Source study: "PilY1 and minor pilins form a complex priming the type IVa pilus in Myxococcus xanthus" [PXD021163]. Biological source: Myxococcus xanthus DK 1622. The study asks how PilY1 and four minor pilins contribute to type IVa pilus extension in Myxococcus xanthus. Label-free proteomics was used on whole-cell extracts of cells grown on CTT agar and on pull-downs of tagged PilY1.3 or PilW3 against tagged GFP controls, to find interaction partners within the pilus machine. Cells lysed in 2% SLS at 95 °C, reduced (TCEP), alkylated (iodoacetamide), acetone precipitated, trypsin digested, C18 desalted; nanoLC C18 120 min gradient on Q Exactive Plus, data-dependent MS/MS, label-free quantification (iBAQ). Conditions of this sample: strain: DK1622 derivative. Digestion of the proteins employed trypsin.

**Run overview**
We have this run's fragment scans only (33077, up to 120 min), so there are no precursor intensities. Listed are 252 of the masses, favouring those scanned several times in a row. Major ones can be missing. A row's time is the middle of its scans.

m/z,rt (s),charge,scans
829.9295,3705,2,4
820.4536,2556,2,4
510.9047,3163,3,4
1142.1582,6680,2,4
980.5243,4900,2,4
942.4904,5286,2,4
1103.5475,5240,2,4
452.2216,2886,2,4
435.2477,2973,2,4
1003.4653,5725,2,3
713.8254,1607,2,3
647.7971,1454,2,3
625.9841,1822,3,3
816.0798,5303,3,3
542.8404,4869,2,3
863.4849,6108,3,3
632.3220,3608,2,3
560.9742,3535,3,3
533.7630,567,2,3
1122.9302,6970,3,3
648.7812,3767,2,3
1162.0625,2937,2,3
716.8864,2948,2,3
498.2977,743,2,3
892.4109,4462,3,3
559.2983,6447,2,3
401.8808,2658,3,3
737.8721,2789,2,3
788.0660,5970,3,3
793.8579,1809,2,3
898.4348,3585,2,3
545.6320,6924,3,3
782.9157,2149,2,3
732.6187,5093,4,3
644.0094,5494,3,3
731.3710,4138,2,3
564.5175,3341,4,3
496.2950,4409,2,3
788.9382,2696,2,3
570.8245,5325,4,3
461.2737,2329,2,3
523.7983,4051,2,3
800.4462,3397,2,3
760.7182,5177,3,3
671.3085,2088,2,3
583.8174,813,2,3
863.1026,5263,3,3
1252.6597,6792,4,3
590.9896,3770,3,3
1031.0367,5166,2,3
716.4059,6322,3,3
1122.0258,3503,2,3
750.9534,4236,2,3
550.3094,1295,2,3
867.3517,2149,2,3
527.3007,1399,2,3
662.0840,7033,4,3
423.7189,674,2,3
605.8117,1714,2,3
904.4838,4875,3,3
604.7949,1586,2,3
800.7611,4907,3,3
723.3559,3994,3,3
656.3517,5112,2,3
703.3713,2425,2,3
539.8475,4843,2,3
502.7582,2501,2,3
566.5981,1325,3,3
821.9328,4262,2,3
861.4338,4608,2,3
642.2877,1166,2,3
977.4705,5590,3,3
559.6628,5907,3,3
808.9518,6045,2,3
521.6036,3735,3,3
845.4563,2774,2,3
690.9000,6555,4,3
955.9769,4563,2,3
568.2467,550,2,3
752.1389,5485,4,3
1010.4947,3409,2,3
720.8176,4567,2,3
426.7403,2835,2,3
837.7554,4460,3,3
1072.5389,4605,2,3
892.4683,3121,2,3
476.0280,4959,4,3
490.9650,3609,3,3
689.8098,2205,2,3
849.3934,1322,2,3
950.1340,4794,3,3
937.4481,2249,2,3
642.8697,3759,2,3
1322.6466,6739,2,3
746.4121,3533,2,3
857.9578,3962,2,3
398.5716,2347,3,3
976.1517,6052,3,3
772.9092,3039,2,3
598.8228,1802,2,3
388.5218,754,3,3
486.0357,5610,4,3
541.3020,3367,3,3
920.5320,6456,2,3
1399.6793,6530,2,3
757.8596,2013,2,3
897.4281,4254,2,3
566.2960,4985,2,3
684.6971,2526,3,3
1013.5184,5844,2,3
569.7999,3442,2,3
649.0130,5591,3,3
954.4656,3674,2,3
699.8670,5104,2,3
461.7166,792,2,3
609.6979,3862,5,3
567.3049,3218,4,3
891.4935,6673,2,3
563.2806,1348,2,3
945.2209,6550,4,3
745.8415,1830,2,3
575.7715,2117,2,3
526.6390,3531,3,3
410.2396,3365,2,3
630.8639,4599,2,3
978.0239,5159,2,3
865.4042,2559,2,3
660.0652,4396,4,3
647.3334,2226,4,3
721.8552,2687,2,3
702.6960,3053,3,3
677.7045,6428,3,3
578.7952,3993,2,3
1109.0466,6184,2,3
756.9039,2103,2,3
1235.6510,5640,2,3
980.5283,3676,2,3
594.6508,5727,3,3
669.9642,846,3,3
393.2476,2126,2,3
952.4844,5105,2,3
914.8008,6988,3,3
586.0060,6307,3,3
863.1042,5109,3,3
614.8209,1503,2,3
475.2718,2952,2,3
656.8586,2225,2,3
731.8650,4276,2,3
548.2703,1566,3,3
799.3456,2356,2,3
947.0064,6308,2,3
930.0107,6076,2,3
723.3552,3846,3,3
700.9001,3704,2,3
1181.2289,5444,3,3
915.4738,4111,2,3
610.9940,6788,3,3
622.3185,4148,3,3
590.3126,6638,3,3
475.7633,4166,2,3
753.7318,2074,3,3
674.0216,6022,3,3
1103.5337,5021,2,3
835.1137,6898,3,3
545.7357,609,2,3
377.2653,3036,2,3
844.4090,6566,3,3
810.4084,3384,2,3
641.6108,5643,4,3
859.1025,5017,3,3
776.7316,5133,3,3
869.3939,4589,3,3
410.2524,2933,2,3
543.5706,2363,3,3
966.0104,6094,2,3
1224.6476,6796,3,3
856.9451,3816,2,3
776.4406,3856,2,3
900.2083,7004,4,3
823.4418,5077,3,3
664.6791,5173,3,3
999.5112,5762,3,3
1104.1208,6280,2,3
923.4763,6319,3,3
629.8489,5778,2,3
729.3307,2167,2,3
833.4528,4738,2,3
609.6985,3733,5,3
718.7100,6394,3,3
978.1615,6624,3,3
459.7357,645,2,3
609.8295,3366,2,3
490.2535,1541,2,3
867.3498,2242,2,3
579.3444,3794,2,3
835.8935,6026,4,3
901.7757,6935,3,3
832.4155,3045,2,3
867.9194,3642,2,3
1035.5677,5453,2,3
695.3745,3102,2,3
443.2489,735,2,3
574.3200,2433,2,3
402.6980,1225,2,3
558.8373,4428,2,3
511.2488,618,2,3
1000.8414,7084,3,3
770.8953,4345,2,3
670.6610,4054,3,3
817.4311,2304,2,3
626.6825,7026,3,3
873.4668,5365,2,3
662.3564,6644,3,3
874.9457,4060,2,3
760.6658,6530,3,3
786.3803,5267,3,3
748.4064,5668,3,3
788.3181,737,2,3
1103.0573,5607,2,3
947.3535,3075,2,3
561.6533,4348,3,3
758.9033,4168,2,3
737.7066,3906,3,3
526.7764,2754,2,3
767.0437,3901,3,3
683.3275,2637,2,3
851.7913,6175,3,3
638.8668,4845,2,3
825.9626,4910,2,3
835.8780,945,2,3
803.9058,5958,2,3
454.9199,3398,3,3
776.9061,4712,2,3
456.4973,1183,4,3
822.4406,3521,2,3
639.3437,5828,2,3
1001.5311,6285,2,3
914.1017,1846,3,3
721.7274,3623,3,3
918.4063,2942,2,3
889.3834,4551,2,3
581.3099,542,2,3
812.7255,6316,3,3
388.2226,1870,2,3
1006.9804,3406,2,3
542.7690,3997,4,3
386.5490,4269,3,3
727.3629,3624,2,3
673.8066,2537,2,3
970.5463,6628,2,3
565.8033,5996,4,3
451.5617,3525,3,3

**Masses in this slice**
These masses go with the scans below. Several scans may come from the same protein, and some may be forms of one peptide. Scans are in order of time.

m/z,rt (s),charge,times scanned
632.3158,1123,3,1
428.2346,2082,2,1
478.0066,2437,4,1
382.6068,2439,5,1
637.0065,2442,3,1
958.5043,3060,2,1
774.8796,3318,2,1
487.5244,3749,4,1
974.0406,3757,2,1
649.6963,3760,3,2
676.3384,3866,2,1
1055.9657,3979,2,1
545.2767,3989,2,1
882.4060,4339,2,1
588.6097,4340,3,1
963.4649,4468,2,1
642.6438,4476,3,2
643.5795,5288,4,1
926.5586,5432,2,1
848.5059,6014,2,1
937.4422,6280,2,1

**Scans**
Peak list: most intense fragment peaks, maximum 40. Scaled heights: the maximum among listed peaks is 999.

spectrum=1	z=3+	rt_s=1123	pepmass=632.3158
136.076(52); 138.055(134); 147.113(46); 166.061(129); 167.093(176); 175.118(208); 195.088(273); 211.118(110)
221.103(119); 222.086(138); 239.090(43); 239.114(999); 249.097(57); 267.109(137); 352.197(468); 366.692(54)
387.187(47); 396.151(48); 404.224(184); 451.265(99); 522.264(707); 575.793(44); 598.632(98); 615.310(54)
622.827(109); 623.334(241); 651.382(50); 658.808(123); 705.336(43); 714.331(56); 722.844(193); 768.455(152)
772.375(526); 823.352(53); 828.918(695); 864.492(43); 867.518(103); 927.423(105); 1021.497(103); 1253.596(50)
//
Proposed sequence: THLVQTGDVPDRGDQTR, probability 99%
Source protein: Metallophosphoesterase (MXAN_5467, Q1D163)
Interpreted peaks: [(175.12, "y(1)"), (404.22, "y(3)"), (366.69, "y(6) 2+"), (522.26, "y(9) 2+"), (658.81, "y(12) 2+"), (722.84, "y(13) 2+"), (772.38, "y(14) 2+"), (828.92, "y(15) 2+"), (598.63, "y(16) 3+"), (239.11, "b(2)"), (352.20, "b(3)"), (451.27, "b(4)"), (927.42, "y(8)-NH3"), (714.33, "y(13)-NH3 2+"), (221.10, "b(2)-H2O"), (211.12, "a(2)")]

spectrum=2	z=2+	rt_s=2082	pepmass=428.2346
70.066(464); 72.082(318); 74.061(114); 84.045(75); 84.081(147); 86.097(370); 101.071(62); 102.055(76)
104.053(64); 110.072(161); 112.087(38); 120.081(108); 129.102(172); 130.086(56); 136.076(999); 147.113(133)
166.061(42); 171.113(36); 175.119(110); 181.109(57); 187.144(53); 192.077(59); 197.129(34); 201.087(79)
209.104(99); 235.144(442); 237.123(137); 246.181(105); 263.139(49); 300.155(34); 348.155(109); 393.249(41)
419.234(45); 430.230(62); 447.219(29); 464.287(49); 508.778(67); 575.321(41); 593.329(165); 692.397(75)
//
Proposed sequence: YVEAFVK, probability 99%
Source protein: Ribulose-phosphate 3-epimerase (rpe, Q1CYV1)
Interpreted peaks: [(147.11, "y(1)"), (246.18, "y(2)"), (393.25, "y(3)"), (464.29, "y(4)"), (593.33, "y(5)"), (692.40, "y(6)"), (263.14, "b(2)"), (129.10, "y(1)-H2O"), (130.09, "y(1)-NH3"), (575.32, "y(5)-H2O"), (235.14, "a(2)"), (201.09, "EA internal"), (300.16, "VEA internal"), (348.16, "EAF internal"), (72.08, "V immonium"), (84.05, "E-H2O immonium"), (84.08, "K-NH3 immonium"), (102.06, "E immonium"), (120.08, "F immonium"), (136.08, "Y immonium")]

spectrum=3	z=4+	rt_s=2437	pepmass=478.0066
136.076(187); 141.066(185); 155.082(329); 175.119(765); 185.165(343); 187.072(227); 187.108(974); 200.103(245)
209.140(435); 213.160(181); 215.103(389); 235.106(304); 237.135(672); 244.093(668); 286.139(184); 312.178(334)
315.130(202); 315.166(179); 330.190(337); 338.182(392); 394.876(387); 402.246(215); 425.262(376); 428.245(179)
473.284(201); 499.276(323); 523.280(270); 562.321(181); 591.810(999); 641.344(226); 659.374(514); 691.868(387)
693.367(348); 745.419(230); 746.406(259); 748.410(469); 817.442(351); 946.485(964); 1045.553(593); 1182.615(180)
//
Proposed sequence: AGADVLTVHVEASPHLHR, probability 99%
Source protein: Ribulose-phosphate 3-epimerase (rpe, Q1CYV1)
Interpreted peaks: [(175.12, "y(1)"), (312.18, "y(2)"), (425.26, "y(3)"), (562.32, "y(4)"), (659.37, "y(5)"), (330.19, "y(5) 2+"), (746.41, "y(6)"), (817.44, "y(7)"), (946.49, "y(8)"), (1045.55, "y(9)"), (523.28, "y(9) 2+"), (1182.62, "y(10)"), (591.81, "y(10) 2+"), (394.88, "y(10) 3+"), (641.34, "y(11) 2+"), (691.87, "y(12) 2+"), (748.41, "y(13) 2+"), (499.28, "y(13) 3+"), (200.10, "b(3)"), (315.13, "b(4)"), (185.17, "VL-CO internal"), (187.07, "AD internal"), (187.11, "DV-CO internal"), (209.14, "VH-CO internal"), (213.16, "VL internal"), (215.10, "DV internal"), (237.14, "VH internal"), (244.09, "GAD internal"), (286.14, "ADV internal"), (338.18, "TVH internal")]

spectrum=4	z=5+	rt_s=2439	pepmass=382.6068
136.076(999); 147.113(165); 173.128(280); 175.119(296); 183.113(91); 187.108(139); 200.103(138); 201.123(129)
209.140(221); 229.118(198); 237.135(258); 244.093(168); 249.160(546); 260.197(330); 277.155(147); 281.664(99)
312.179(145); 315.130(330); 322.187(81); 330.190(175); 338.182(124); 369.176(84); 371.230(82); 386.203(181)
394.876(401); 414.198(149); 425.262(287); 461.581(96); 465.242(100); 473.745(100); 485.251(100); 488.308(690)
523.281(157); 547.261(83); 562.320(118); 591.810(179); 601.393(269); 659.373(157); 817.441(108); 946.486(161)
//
Same neutral mass as scan 3, in a different charge state and at about the same time. The peaks in common include scan 3's y(4), y(5), y(5) 2+, y(7), y(8), y(9) 2+, y(10) 2+ and y(10) 3+.
Proposed sequence: AGADVLTVHVEASPHLHR, probability 99%
Source protein: Ribulose-phosphate 3-epimerase (rpe, Q1CYV1)
Interpreted peaks: [(175.12, "y(1)"), (312.18, "y(2)"), (425.26, "y(3)"), (562.32, "y(4)"), (281.66, "y(4) 2+"), (659.37, "y(5)"), (330.19, "y(5) 2+"), (817.44, "y(7)"), (946.49, "y(8)"), (473.75, "y(8) 2+"), (523.28, "y(9) 2+"), (591.81, "y(10) 2+"), (394.88, "y(10) 3+"), (461.58, "y(12) 3+"), (200.10, "b(3)"), (315.13, "b(4)"), (414.20, "b(5)"), (386.20, "a(5)"), (244.09, "GAD internal"), (338.18, "TVH internal")]

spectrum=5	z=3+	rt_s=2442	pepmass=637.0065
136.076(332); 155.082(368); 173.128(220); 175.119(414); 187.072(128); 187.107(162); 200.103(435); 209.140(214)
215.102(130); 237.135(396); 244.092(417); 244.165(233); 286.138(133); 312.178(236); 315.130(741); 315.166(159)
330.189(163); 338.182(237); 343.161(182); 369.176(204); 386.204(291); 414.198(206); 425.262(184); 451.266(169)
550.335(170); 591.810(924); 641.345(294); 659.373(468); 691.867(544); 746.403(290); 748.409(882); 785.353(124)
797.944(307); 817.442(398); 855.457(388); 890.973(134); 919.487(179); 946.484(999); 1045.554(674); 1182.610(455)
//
The same neutral mass as scan 4, in a different charge state and at about the same time. Recurring here: that scan's y(1), y(2), y(3), y(5), y(5) 2+, y(7), y(8) and y(10) 2+.
Proposed sequence: AGADVLTVHVEASPHLHR, probability 99%
Source protein: Ribulose-phosphate 3-epimerase (rpe, Q1CYV1)
Interpreted peaks: [(175.12, "y(1)"), (312.18, "y(2)"), (425.26, "y(3)"), (659.37, "y(5)"), (330.19, "y(5) 2+"), (746.40, "y(6)"), (817.44, "y(7)"), (946.48, "y(8)"), (1045.55, "y(9)"), (1182.61, "y(10)"), (591.81, "y(10) 2+"), (641.35, "y(11) 2+"), (691.87, "y(12) 2+"), (748.41, "y(13) 2+"), (797.94, "y(14) 2+"), (855.46, "y(15) 2+"), (890.97, "y(16) 2+"), (919.49, "y(17) 2+"), (200.10, "b(3)"), (315.13, "b(4)"), (414.20, "b(5)"), (386.20, "a(5)"), (187.07, "AD internal"), (187.11, "DV-CO internal"), (209.14, "VH-CO internal"), (215.10, "DV internal"), (237.14, "VH internal"), (244.09, "GAD internal"), (286.14, "ADV internal"), (338.18, "TVH internal"), (343.16, "GADV internal"), (451.27, "LTVH internal")]

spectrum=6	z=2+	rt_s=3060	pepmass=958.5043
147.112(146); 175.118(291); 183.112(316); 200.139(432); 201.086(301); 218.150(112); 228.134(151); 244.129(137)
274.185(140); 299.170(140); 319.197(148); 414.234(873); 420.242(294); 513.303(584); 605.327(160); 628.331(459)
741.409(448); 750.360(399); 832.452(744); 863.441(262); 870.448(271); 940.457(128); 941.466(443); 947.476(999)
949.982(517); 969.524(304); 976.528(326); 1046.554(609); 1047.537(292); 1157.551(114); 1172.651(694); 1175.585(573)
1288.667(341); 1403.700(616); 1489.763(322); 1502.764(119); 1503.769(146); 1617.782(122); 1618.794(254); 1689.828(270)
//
Proposed sequence: GLKDVDIEVDGGINATTAK, probability 99%
Source protein: Ribulose-phosphate 3-epimerase (rpe, Q1CYV1)
Interpreted peaks: [(147.11, "y(1)"), (218.15, "y(2)"), (319.20, "y(3)"), (420.24, "y(4)"), (605.33, "y(6)"), (832.45, "y(9)"), (947.48, "y(10)"), (1046.55, "y(11)"), (1175.59, "y(12)"), (1288.67, "y(13)"), (1403.70, "y(14)"), (1502.76, "y(15)"), (1617.78, "y(16)"), (414.23, "b(4)"), (513.30, "b(5)"), (628.33, "b(6)"), (741.41, "b(7)"), (870.45, "b(8)"), (969.52, "b(9)"), (200.14, "y(2)-H2O"), (949.98, "precursor-NH3 2+"), (228.13, "IN internal"), (244.13, "KD internal"), (299.17, "INA internal"), (1503.77, "y(15) M+1")]

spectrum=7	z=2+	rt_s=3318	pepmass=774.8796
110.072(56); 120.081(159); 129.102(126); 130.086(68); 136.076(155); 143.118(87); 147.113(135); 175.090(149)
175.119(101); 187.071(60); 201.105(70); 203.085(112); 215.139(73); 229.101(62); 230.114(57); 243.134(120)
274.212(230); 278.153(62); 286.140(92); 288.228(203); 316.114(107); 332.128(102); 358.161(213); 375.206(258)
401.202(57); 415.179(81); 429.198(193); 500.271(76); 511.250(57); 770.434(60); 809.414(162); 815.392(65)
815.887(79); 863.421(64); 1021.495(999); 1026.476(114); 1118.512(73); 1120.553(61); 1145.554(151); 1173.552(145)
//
Proposed sequence: LEDAVPDTFTGVER, probability 90%
Source protein: Metallophosphoesterase (MXAN_5467, Q1D163)
Interpreted peaks: [(175.12, "y(1)"), (809.41, "y(7)"), (1021.50, "y(9)"), (511.25, "y(9) 2+"), (1120.55, "y(10)"), (243.13, "b(2)"), (358.16, "b(3)"), (429.20, "b(4)"), (215.14, "a(2)"), (401.20, "a(4)"), (187.07, "DA internal"), (286.14, "DAV internal"), (316.11, "EDA internal"), (415.18, "EDAV internal"), (120.08, "F immonium")]

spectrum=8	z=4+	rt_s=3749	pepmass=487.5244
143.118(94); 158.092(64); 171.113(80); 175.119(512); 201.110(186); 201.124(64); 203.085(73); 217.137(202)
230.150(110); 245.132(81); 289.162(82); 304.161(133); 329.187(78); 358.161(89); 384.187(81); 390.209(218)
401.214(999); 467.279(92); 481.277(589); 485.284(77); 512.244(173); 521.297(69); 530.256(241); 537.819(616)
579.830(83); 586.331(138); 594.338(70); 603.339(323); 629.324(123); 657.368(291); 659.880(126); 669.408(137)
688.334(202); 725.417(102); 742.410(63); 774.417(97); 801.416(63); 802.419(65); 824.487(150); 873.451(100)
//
Proposed sequence: VATKPLDVHLMIVEPER, probability 99%
Source protein: Ribulose-phosphate 3-epimerase (rpe, Q1CYV1)
Interpreted peaks: [(175.12, "y(1)"), (304.16, "y(2)"), (401.21, "y(3)"), (201.11, "y(3) 2+"), (530.26, "y(4)"), (629.32, "y(5)"), (742.41, "y(6)"), (873.45, "y(7)"), (774.42, "y(13) 2+"), (171.11, "b(2)"), (725.42, "b(7)"), (824.49, "b(8)"), (481.28, "b(9) 2+"), (537.82, "b(10) 2+"), (603.34, "b(11) 2+"), (659.88, "b(12) 2+"), (158.09, "y(1)-NH3"), (384.19, "y(3)-NH3"), (512.24, "y(4)-H2O"), (594.34, "b(11)-H2O 2+"), (143.12, "a(2)"), (217.14, "LM-CO internal"), (230.15, "TK internal"), (245.13, "LM internal")]

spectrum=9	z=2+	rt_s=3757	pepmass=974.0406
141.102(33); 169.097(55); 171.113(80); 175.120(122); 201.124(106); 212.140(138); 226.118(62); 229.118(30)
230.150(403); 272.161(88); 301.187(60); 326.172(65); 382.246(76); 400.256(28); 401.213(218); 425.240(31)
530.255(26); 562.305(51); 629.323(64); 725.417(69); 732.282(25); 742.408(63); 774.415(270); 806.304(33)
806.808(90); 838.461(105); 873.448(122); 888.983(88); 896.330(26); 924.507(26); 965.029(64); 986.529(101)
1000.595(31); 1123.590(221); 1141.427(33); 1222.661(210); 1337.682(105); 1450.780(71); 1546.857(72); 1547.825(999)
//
Same neutral mass as scan 8, at another charge and at about the same time. Recurring here: scan 8's b(7), y(1), y(3), y(4), y(5), y(6), y(7) and y(13) 2+.
Proposed sequence: VATKPLDVHLMIVEPER, probability 99%
Source protein: Ribulose-phosphate 3-epimerase (rpe, Q1CYV1)
Interpreted peaks: [(175.12, "y(1)"), (401.21, "y(3)"), (530.26, "y(4)"), (629.32, "y(5)"), (742.41, "y(6)"), (873.45, "y(7)"), (986.53, "y(8)"), (1123.59, "y(9)"), (562.31, "y(9) 2+"), (1222.66, "y(10)"), (1337.68, "y(11)"), (1450.78, "y(12)"), (1547.83, "y(13)"), (774.42, "y(13) 2+"), (838.46, "y(14) 2+"), (888.98, "y(15) 2+"), (924.51, "y(16) 2+"), (171.11, "b(2)"), (272.16, "b(3)"), (400.26, "b(4)"), (725.42, "b(7)"), (1546.86, "b(14)"), (382.25, "b(4)-H2O"), (965.03, "precursor-H2O 2+"), (201.12, "LD-CO internal"), (212.14, "TK-H2O internal"), (229.12, "LD internal"), (230.15, "TK internal"), (301.19, "ATK internal"), (326.17, "PLD internal"), (425.24, "PLDV internal")]

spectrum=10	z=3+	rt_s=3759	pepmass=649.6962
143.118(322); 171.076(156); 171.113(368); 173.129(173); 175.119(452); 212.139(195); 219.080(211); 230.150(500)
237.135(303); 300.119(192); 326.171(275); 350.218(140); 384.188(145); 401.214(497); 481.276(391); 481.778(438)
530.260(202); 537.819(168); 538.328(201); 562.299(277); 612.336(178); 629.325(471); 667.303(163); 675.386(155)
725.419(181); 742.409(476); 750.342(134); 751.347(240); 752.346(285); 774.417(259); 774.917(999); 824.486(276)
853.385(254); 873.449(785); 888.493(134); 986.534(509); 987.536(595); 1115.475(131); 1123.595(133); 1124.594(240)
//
Same neutral mass as scan 9, at another charge and at about the same time. Recurring here: that scan's y(4), y(5), y(6), y(7), y(8), y(9), y(9) 2+ and y(13) 2+.
Proposed sequence: VATKPLDVHLMIVEPER, probability 99%
Source protein: Ribulose-phosphate 3-epimerase (rpe, Q1CYV1)
Interpreted peaks: [(175.12, "y(1)"), (401.21, "y(3)"), (530.26, "y(4)"), (629.33, "y(5)"), (742.41, "y(6)"), (873.45, "y(7)"), (986.53, "y(8)"), (1123.60, "y(9)"), (562.30, "y(9) 2+"), (774.42, "y(13) 2+"), (171.11, "b(2)"), (725.42, "b(7)"), (824.49, "b(8)"), (481.28, "b(9) 2+"), (537.82, "b(10) 2+"), (384.19, "y(3)-NH3"), (143.12, "a(2)"), (212.14, "TK-H2O internal"), (230.15, "TK internal"), (237.14, "VH internal"), (326.17, "PLD internal"), (350.22, "VHL internal"), (675.39, "PLDVHL internal"), (481.78, "b(9) 2+ M+1"), (987.54, "y(8) M+1")]

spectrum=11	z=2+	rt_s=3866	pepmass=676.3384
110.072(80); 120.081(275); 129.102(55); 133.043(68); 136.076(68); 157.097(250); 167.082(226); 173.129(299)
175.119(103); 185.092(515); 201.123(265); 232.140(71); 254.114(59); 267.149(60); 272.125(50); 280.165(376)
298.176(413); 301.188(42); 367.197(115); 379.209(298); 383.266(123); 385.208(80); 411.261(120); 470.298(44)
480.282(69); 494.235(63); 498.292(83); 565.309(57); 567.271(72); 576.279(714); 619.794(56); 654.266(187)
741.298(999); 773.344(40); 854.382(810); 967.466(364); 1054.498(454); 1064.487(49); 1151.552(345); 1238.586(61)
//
Proposed sequence: ISPSLLSC[+57.0215]DFGR, probability 99%
Source protein: Ribulose-phosphate 3-epimerase (rpe, Q1CYV1)
Interpreted peaks: [(175.12, "y(1)"), (232.14, "y(2)"), (379.21, "y(3)"), (494.24, "y(4)"), (654.27, "y(5)"), (741.30, "y(6)"), (854.38, "y(7)"), (967.47, "y(8)"), (1054.50, "y(9)"), (1151.55, "y(10)"), (576.28, "y(10) 2+"), (1238.59, "y(11)"), (619.79, "y(11) 2+"), (201.12, "b(2)"), (298.18, "b(3)"), (385.21, "b(4)"), (498.29, "b(5)"), (567.27, "y(10)-H2O 2+"), (280.17, "b(3)-H2O"), (367.20, "b(4)-H2O"), (480.28, "b(5)-H2O"), (173.13, "a(2)"), (470.30, "a(5)"), (157.10, "SP-CO internal"), (167.08, "SP-H2O internal"), (185.09, "SP internal"), (254.11, "SPS-H2O internal"), (272.13, "SPS internal"), (411.26, "PSLL internal"), (120.08, "F immonium"), (133.04, "C(cam) immonium")]

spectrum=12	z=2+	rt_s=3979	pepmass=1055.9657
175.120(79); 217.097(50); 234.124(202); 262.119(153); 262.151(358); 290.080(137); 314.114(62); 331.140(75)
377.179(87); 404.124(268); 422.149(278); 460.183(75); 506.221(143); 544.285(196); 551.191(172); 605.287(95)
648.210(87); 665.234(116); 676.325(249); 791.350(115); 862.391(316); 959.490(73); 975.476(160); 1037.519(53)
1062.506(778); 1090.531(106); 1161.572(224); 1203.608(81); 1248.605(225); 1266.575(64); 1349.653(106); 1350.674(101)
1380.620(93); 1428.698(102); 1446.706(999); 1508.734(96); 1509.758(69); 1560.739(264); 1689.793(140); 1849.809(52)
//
Proposed sequence: NFC[+57.0215]ENPTSVSIADAVEDSR, probability 90%
Source protein: 5'-nucleotidase family protein (MXAN_2661, Q1D8Z3)
Interpreted peaks: [(175.12, "y(1)"), (262.15, "y(2)"), (377.18, "y(3)"), (506.22, "y(4)"), (605.29, "y(5)"), (676.33, "y(6)"), (791.35, "y(7)"), (862.39, "y(8)"), (975.48, "y(9)"), (1062.51, "y(10)"), (1161.57, "y(11)"), (1248.61, "y(12)"), (1349.65, "y(13)"), (1446.71, "y(14)"), (1560.74, "y(15)"), (1689.79, "y(16)"), (262.12, "b(2)"), (422.15, "b(3)"), (551.19, "b(4)"), (665.23, "b(5)"), (1428.70, "y(14)-H2O"), (648.21, "b(5)-NH3"), (234.12, "a(2)"), (290.08, "C[+57.0215]E internal"), (404.12, "C[+57.0215]EN internal")]

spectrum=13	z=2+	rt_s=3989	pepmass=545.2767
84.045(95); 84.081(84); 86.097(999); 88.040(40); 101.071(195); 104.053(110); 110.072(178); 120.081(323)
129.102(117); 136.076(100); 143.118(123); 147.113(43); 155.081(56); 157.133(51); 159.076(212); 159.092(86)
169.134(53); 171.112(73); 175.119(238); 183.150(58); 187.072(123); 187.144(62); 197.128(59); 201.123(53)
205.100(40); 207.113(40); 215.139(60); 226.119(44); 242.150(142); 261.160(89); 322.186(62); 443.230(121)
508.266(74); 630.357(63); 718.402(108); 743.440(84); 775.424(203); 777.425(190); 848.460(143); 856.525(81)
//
Proposed sequence: DAQGPLWFR, probability 99%
Source protein: Metallophosphoesterase (MXAN_5467, Q1D163)
Interpreted peaks: [(175.12, "y(1)"), (322.19, "y(2)"), (508.27, "y(3)"), (718.40, "y(5)"), (775.42, "y(6)"), (187.07, "b(2)"), (88.04, "a(1)"), (159.08, "a(2)"), (155.08, "GP internal"), (84.05, "Q-NH3 immonium"), (86.10, "L/I immonium"), (101.07, "Q immonium"), (120.08, "F immonium"), (159.09, "W immonium")]

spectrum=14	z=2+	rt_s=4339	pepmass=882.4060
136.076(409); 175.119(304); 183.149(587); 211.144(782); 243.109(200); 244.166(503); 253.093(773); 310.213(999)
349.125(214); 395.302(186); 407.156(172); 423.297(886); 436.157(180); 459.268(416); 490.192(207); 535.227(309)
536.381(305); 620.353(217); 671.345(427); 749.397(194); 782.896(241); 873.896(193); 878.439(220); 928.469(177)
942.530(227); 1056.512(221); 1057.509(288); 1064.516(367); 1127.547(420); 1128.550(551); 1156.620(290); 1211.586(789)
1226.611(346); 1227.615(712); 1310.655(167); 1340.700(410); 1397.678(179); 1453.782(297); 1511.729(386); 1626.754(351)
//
Proposed sequence: HDNSVFWEEGQFLR, probability 90%
Source protein: 5'-nucleotidase family protein (MXAN_2661, Q1D8Z3)
Interpreted peaks: [(175.12, "y(1)"), (620.35, "y(5)"), (749.40, "y(6)"), (878.44, "y(7)"), (1064.52, "y(8)"), (1211.59, "y(9)"), (1310.66, "y(10)"), (1397.68, "y(11)"), (1511.73, "y(12)"), (1626.75, "y(13)"), (253.09, "b(2)"), (349.13, "b(3)-H2O"), (436.16, "b(4)-H2O"), (535.23, "b(5)-H2O"), (873.90, "precursor-NH3 2+")]
Another precursor seems to contribute: PIVLIVAEQQPDGNLR, 2+, precursor 881.50. Ions: b(2) 211.14, b(3) 310.21, b(4) 423.30, y(4) 459.27, b(5) 536.38, y(6) 671.35, y(9) 1056.51, y(10) 1127.55, y(11) 1226.61

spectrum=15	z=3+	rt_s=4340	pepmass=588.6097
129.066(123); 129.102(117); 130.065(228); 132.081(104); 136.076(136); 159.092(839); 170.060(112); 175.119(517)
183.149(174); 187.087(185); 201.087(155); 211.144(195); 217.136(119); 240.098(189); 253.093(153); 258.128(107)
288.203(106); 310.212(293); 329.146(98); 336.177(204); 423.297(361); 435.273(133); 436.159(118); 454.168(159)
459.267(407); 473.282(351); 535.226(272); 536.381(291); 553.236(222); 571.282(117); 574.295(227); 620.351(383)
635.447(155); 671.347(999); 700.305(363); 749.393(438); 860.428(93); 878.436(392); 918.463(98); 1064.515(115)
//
Same neutral mass as scan 14, at another charge and at about the same time. Shared peaks include scan 14's b(2), y(1), y(5), y(6), y(7) and y(8).
Proposed sequence: HDNSVFWEEGQFLR, probability 99%
Source protein: 5'-nucleotidase family protein (MXAN_2661, Q1D8Z3)
Interpreted peaks: [(175.12, "y(1)"), (288.20, "y(2)"), (435.27, "y(3)"), (620.35, "y(5)"), (749.39, "y(6)"), (878.44, "y(7)"), (1064.52, "y(8)"), (253.09, "b(2)"), (454.17, "b(4)"), (553.24, "b(5)"), (700.31, "b(6)"), (860.43, "y(7)-H2O"), (436.16, "b(4)-H2O"), (535.23, "b(5)-H2O"), (159.09, "W immonium")]
Another precursor seems to contribute: PIVLIVAEQQPDGNLR, 3+, precursor 588.00. Ions: b(2) 211.14, b(3) 310.21, b(4) 423.30, y(4) 459.27, b(5) 536.38, y(5) 574.30, b(6) 635.45, y(6) 671.35

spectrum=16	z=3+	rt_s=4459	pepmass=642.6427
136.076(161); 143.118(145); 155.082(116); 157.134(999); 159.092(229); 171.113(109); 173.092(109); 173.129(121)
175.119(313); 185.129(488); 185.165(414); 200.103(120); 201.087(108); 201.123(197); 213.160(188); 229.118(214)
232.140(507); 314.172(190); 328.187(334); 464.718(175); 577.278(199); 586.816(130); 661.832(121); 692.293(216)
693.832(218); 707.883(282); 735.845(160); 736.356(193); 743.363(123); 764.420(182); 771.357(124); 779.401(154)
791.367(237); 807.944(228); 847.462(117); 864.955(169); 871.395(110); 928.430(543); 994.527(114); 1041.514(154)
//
Proposed sequence: AIEAAGADWIHVDVMDGR, probability 99%
Source protein: Ribulose-phosphate 3-epimerase (rpe, Q1CYV1)
Interpreted peaks: [(175.12, "y(1)"), (232.14, "y(2)"), (577.28, "y(5)"), (692.29, "y(6)"), (791.37, "y(7)"), (928.43, "y(8)"), (464.72, "y(8) 2+"), (1041.51, "y(9)"), (735.85, "y(13) 2+"), (771.36, "y(14) 2+"), (871.40, "y(16) 2+"), (185.13, "b(2)"), (314.17, "b(3)"), (157.13, "a(2)"), (173.09, "EA-CO internal"), (200.10, "AAG internal"), (201.09, "EA internal"), (159.09, "W immonium")]

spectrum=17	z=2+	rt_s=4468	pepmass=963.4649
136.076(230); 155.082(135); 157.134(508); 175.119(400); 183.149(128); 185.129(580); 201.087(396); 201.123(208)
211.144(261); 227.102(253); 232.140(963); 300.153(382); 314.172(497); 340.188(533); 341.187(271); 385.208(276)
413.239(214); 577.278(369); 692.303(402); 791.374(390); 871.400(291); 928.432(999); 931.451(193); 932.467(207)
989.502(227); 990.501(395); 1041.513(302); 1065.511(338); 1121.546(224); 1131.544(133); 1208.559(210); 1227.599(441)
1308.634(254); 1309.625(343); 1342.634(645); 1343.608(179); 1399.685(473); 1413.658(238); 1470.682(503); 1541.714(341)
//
The same neutral mass as scan 16, in a different charge state and at about the same time. Shared peaks include that scan's y(1), y(2), y(5), y(6), y(7), y(8), y(9) and y(16) 2+.
Proposed sequence: AIEAAGADWIHVDVMDGR, probability 99%
Source protein: Ribulose-phosphate 3-epimerase (rpe, Q1CYV1)
Interpreted peaks: [(175.12, "y(1)"), (232.14, "y(2)"), (577.28, "y(5)"), (692.30, "y(6)"), (791.37, "y(7)"), (928.43, "y(8)"), (1041.51, "y(9)"), (1227.60, "y(10)"), (1342.63, "y(11)"), (1413.66, "y(12)"), (1470.68, "y(13)"), (1541.71, "y(14)"), (871.40, "y(16) 2+"), (185.13, "b(2)"), (314.17, "b(3)"), (385.21, "b(4)"), (157.13, "a(2)"), (201.09, "EA internal")]

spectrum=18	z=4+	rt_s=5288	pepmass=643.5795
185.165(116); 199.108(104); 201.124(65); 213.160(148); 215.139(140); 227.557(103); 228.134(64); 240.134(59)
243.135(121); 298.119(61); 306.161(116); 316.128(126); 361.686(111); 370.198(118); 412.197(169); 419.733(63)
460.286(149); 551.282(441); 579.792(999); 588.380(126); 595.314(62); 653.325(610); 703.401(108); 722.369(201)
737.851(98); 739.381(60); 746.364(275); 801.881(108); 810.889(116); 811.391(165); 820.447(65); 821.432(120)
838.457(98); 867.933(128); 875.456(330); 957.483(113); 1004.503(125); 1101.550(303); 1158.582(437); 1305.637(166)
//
Proposed sequence: QKAPWQVLEWFGPEGDDKSVVR, probability 99%
Source protein: 5'-nucleotidase family protein (MXAN_2661, Q1D8Z3)
Interpreted peaks: [(460.29, "y(4)"), (588.38, "y(5)"), (703.40, "y(6)"), (875.46, "y(8)"), (1004.50, "y(9)"), (1101.55, "y(10)"), (551.28, "y(10) 2+"), (1158.58, "y(11)"), (579.79, "y(11) 2+"), (1305.64, "y(12)"), (653.33, "y(12) 2+"), (746.36, "y(13) 2+"), (810.89, "y(14) 2+"), (739.38, "b(6)"), (370.20, "b(6) 2+"), (838.46, "b(7)"), (419.73, "b(7) 2+"), (737.85, "y(13)-NH3 2+"), (801.88, "y(14)-H2O 2+"), (240.13, "b(2)-NH3"), (722.37, "b(6)-NH3"), (361.69, "b(6)-NH3 2+"), (820.45, "b(7)-H2O"), (821.43, "b(7)-NH3"), (185.17, "VL-CO internal"), (213.16, "VL internal"), (215.14, "LE-CO internal"), (228.13, "QV internal"), (243.14, "LE internal"), (298.12, "EW-H2O internal"), (316.13, "EW internal"), (412.20, "PWQ internal"), (811.39, "y(14) 2+ M+1")]

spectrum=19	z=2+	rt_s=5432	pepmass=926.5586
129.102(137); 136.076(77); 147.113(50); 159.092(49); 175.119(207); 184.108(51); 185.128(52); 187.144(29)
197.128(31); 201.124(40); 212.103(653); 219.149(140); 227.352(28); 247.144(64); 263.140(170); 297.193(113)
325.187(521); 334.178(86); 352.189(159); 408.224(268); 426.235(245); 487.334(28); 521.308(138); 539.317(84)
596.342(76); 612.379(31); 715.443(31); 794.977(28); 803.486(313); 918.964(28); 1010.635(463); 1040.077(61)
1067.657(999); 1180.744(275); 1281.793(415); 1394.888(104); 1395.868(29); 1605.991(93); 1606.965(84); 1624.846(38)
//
Proposed sequence: FVPNITIGPVVVEAIKR, probability 99%
Source protein: Ribulose-phosphate 3-epimerase (rpe, Q1CYV1)
Interpreted peaks: [(175.12, "y(1)"), (487.33, "y(4)"), (715.44, "y(6)"), (1010.64, "y(9)"), (1067.66, "y(10)"), (1180.74, "y(11)"), (1281.79, "y(12)"), (1394.89, "y(13)"), (803.49, "y(15) 2+"), (247.14, "b(2)"), (794.98, "y(15)-NH3 2+"), (219.15, "a(2)"), (184.11, "PN-CO internal"), (185.13, "AI internal"), (197.13, "VP internal"), (212.10, "PN internal"), (325.19, "PNI internal"), (426.24, "PNIT internal"), (539.32, "PNITI internal"), (596.34, "PNITIG internal")]

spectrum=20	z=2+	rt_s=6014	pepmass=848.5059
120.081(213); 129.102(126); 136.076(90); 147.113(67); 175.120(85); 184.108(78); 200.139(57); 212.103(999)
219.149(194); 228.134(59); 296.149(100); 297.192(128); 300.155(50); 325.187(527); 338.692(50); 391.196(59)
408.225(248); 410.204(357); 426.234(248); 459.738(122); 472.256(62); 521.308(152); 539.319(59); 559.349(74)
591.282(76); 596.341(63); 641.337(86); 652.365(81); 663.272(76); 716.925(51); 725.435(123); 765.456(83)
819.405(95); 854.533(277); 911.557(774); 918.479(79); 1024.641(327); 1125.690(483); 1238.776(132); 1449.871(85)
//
Compared with scan 19, this peptide measures about 156.11 Da lighter. Shifted by that mass: that scan's y(6) to 559.35 (y(5) here), y(9) to 854.53 (y(8) here), y(10) to 911.56 (y(9) here), y(11) to 1024.64 (y(10) here), y(12) to 1125.69 (y(11) here).
Proposed sequence: FVPNITIGPVVVEAIK, probability 99%
Source protein: Ribulose-phosphate 3-epimerase (rpe, Q1CYV1)
Interpreted peaks: [(147.11, "y(1)"), (559.35, "y(5)"), (854.53, "y(8)"), (911.56, "y(9)"), (1024.64, "y(10)"), (1125.69, "y(11)"), (1238.78, "y(12)"), (1449.87, "y(14)"), (725.44, "y(14) 2+"), (129.10, "y(1)-H2O"), (716.93, "y(14)-NH3 2+"), (219.15, "a(2)"), (300.16, "VEA internal"), (325.19, "PNI internal"), (426.23, "PNIT internal"), (539.32, "PNITI internal"), (596.34, "PNITIG internal"), (120.08, "F immonium")]

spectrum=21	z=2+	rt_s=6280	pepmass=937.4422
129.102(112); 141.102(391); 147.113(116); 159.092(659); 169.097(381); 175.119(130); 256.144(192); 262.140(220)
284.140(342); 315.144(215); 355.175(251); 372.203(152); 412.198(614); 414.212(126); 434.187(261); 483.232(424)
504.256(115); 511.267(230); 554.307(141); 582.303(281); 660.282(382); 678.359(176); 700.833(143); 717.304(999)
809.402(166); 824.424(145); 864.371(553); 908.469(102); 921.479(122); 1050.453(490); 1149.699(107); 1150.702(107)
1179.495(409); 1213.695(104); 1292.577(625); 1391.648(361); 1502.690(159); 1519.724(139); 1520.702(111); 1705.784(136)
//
Proposed sequence: APWQVLEWFGPEGDDK, probability 99%
Source protein: 5'-nucleotidase family protein (MXAN_2661, Q1D8Z3)
Interpreted peaks: [(147.11, "y(1)"), (262.14, "y(2)"), (434.19, "y(4)"), (660.28, "y(6)"), (717.30, "y(7)"), (864.37, "y(8)"), (1050.45, "y(9)"), (1179.50, "y(10)"), (1292.58, "y(11)"), (1391.65, "y(12)"), (1705.78, "y(14)"), (169.10, "b(2)"), (355.18, "b(3)"), (483.23, "b(4)"), (582.30, "b(5)"), (824.42, "b(7)"), (129.10, "y(1)-H2O"), (1502.69, "y(13)-NH3"), (678.36, "b(6)-NH3"), (141.10, "a(2)"), (554.31, "a(5)"), (256.14, "PW-CO internal"), (284.14, "PW internal"), (315.14, "WQ internal"), (412.20, "PWQ internal"), (414.21, "WQV internal"), (511.27, "PWQV internal"), (159.09, "W immonium")]

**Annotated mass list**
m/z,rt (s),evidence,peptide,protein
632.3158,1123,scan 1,THLVQTGDVPDRGDQTR,Metallophosphoesterase (Q1D163)
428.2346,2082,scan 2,YVEAFVK,rpe
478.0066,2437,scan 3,AGADVLTVHVEASPHLHR,rpe
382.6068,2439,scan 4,AGADVLTVHVEASPHLHR,rpe
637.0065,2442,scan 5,AGADVLTVHVEASPHLHR,rpe
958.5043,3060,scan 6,GLKDVDIEVDGGINATTAK,rpe
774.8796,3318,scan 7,LEDAVPDTFTGVER,Metallophosphoesterase (Q1D163)
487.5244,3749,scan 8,VATKPLDVHLMIVEPER,rpe
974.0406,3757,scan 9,VATKPLDVHLMIVEPER,rpe
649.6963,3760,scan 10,VATKPLDVHLMIVEPER,rpe
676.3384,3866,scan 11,ISPSLLSC[+57.0215]DFGR,rpe
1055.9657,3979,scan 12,NFC[+57.0215]ENPTSVSIADAVEDSR,5'-nucleotidase family protein (Q1D8Z3)
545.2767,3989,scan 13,DAQGPLWFR,Metallophosphoesterase (Q1D163)
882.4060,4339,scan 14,HDNSVFWEEGQFLR,5'-nucleotidase family protein (Q1D8Z3)
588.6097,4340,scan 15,HDNSVFWEEGQFLR,5'-nucleotidase family protein (Q1D8Z3)
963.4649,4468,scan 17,AIEAAGADWIHVDVMDGR,rpe
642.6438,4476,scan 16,AIEAAGADWIHVDVMDGR,rpe
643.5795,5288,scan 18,QKAPWQVLEWFGPEGDDKSVVR,5'-nucleotidase family protein (Q1D8Z3)
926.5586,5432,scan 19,FVPNITIGPVVVEAIKR,rpe
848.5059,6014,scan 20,FVPNITIGPVVVEAIK,rpe
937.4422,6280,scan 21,APWQVLEWFGPEGDDK,5'-nucleotidase family protein (Q1D8Z3)

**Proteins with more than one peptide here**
- Scans 1, 7 and 13: 3 peptides of Metallophosphoesterase (MXAN_5467, Q1D163). These scans cover residues 35-48, 83-99 and 229-237 of its 339 residues.
- Scans 2, 3, 4, 5, 6, 8, 9, 10, 11, 16, 17, 19 and 20: 8 peptides of Ribulose-phosphate 3-epimerase (rpe, Q1CYV1). These scans cover residues 8-19, 26-102 and 170-188 of its 219 residues.
- Scans 12, 14, 15, 18 and 21: 4 peptides of 5'-nucleotidase family protein (MXAN_2661, Q1D8Z3). These scans cover residues 266-287, 379-392 and 770-788 of its 794 residues.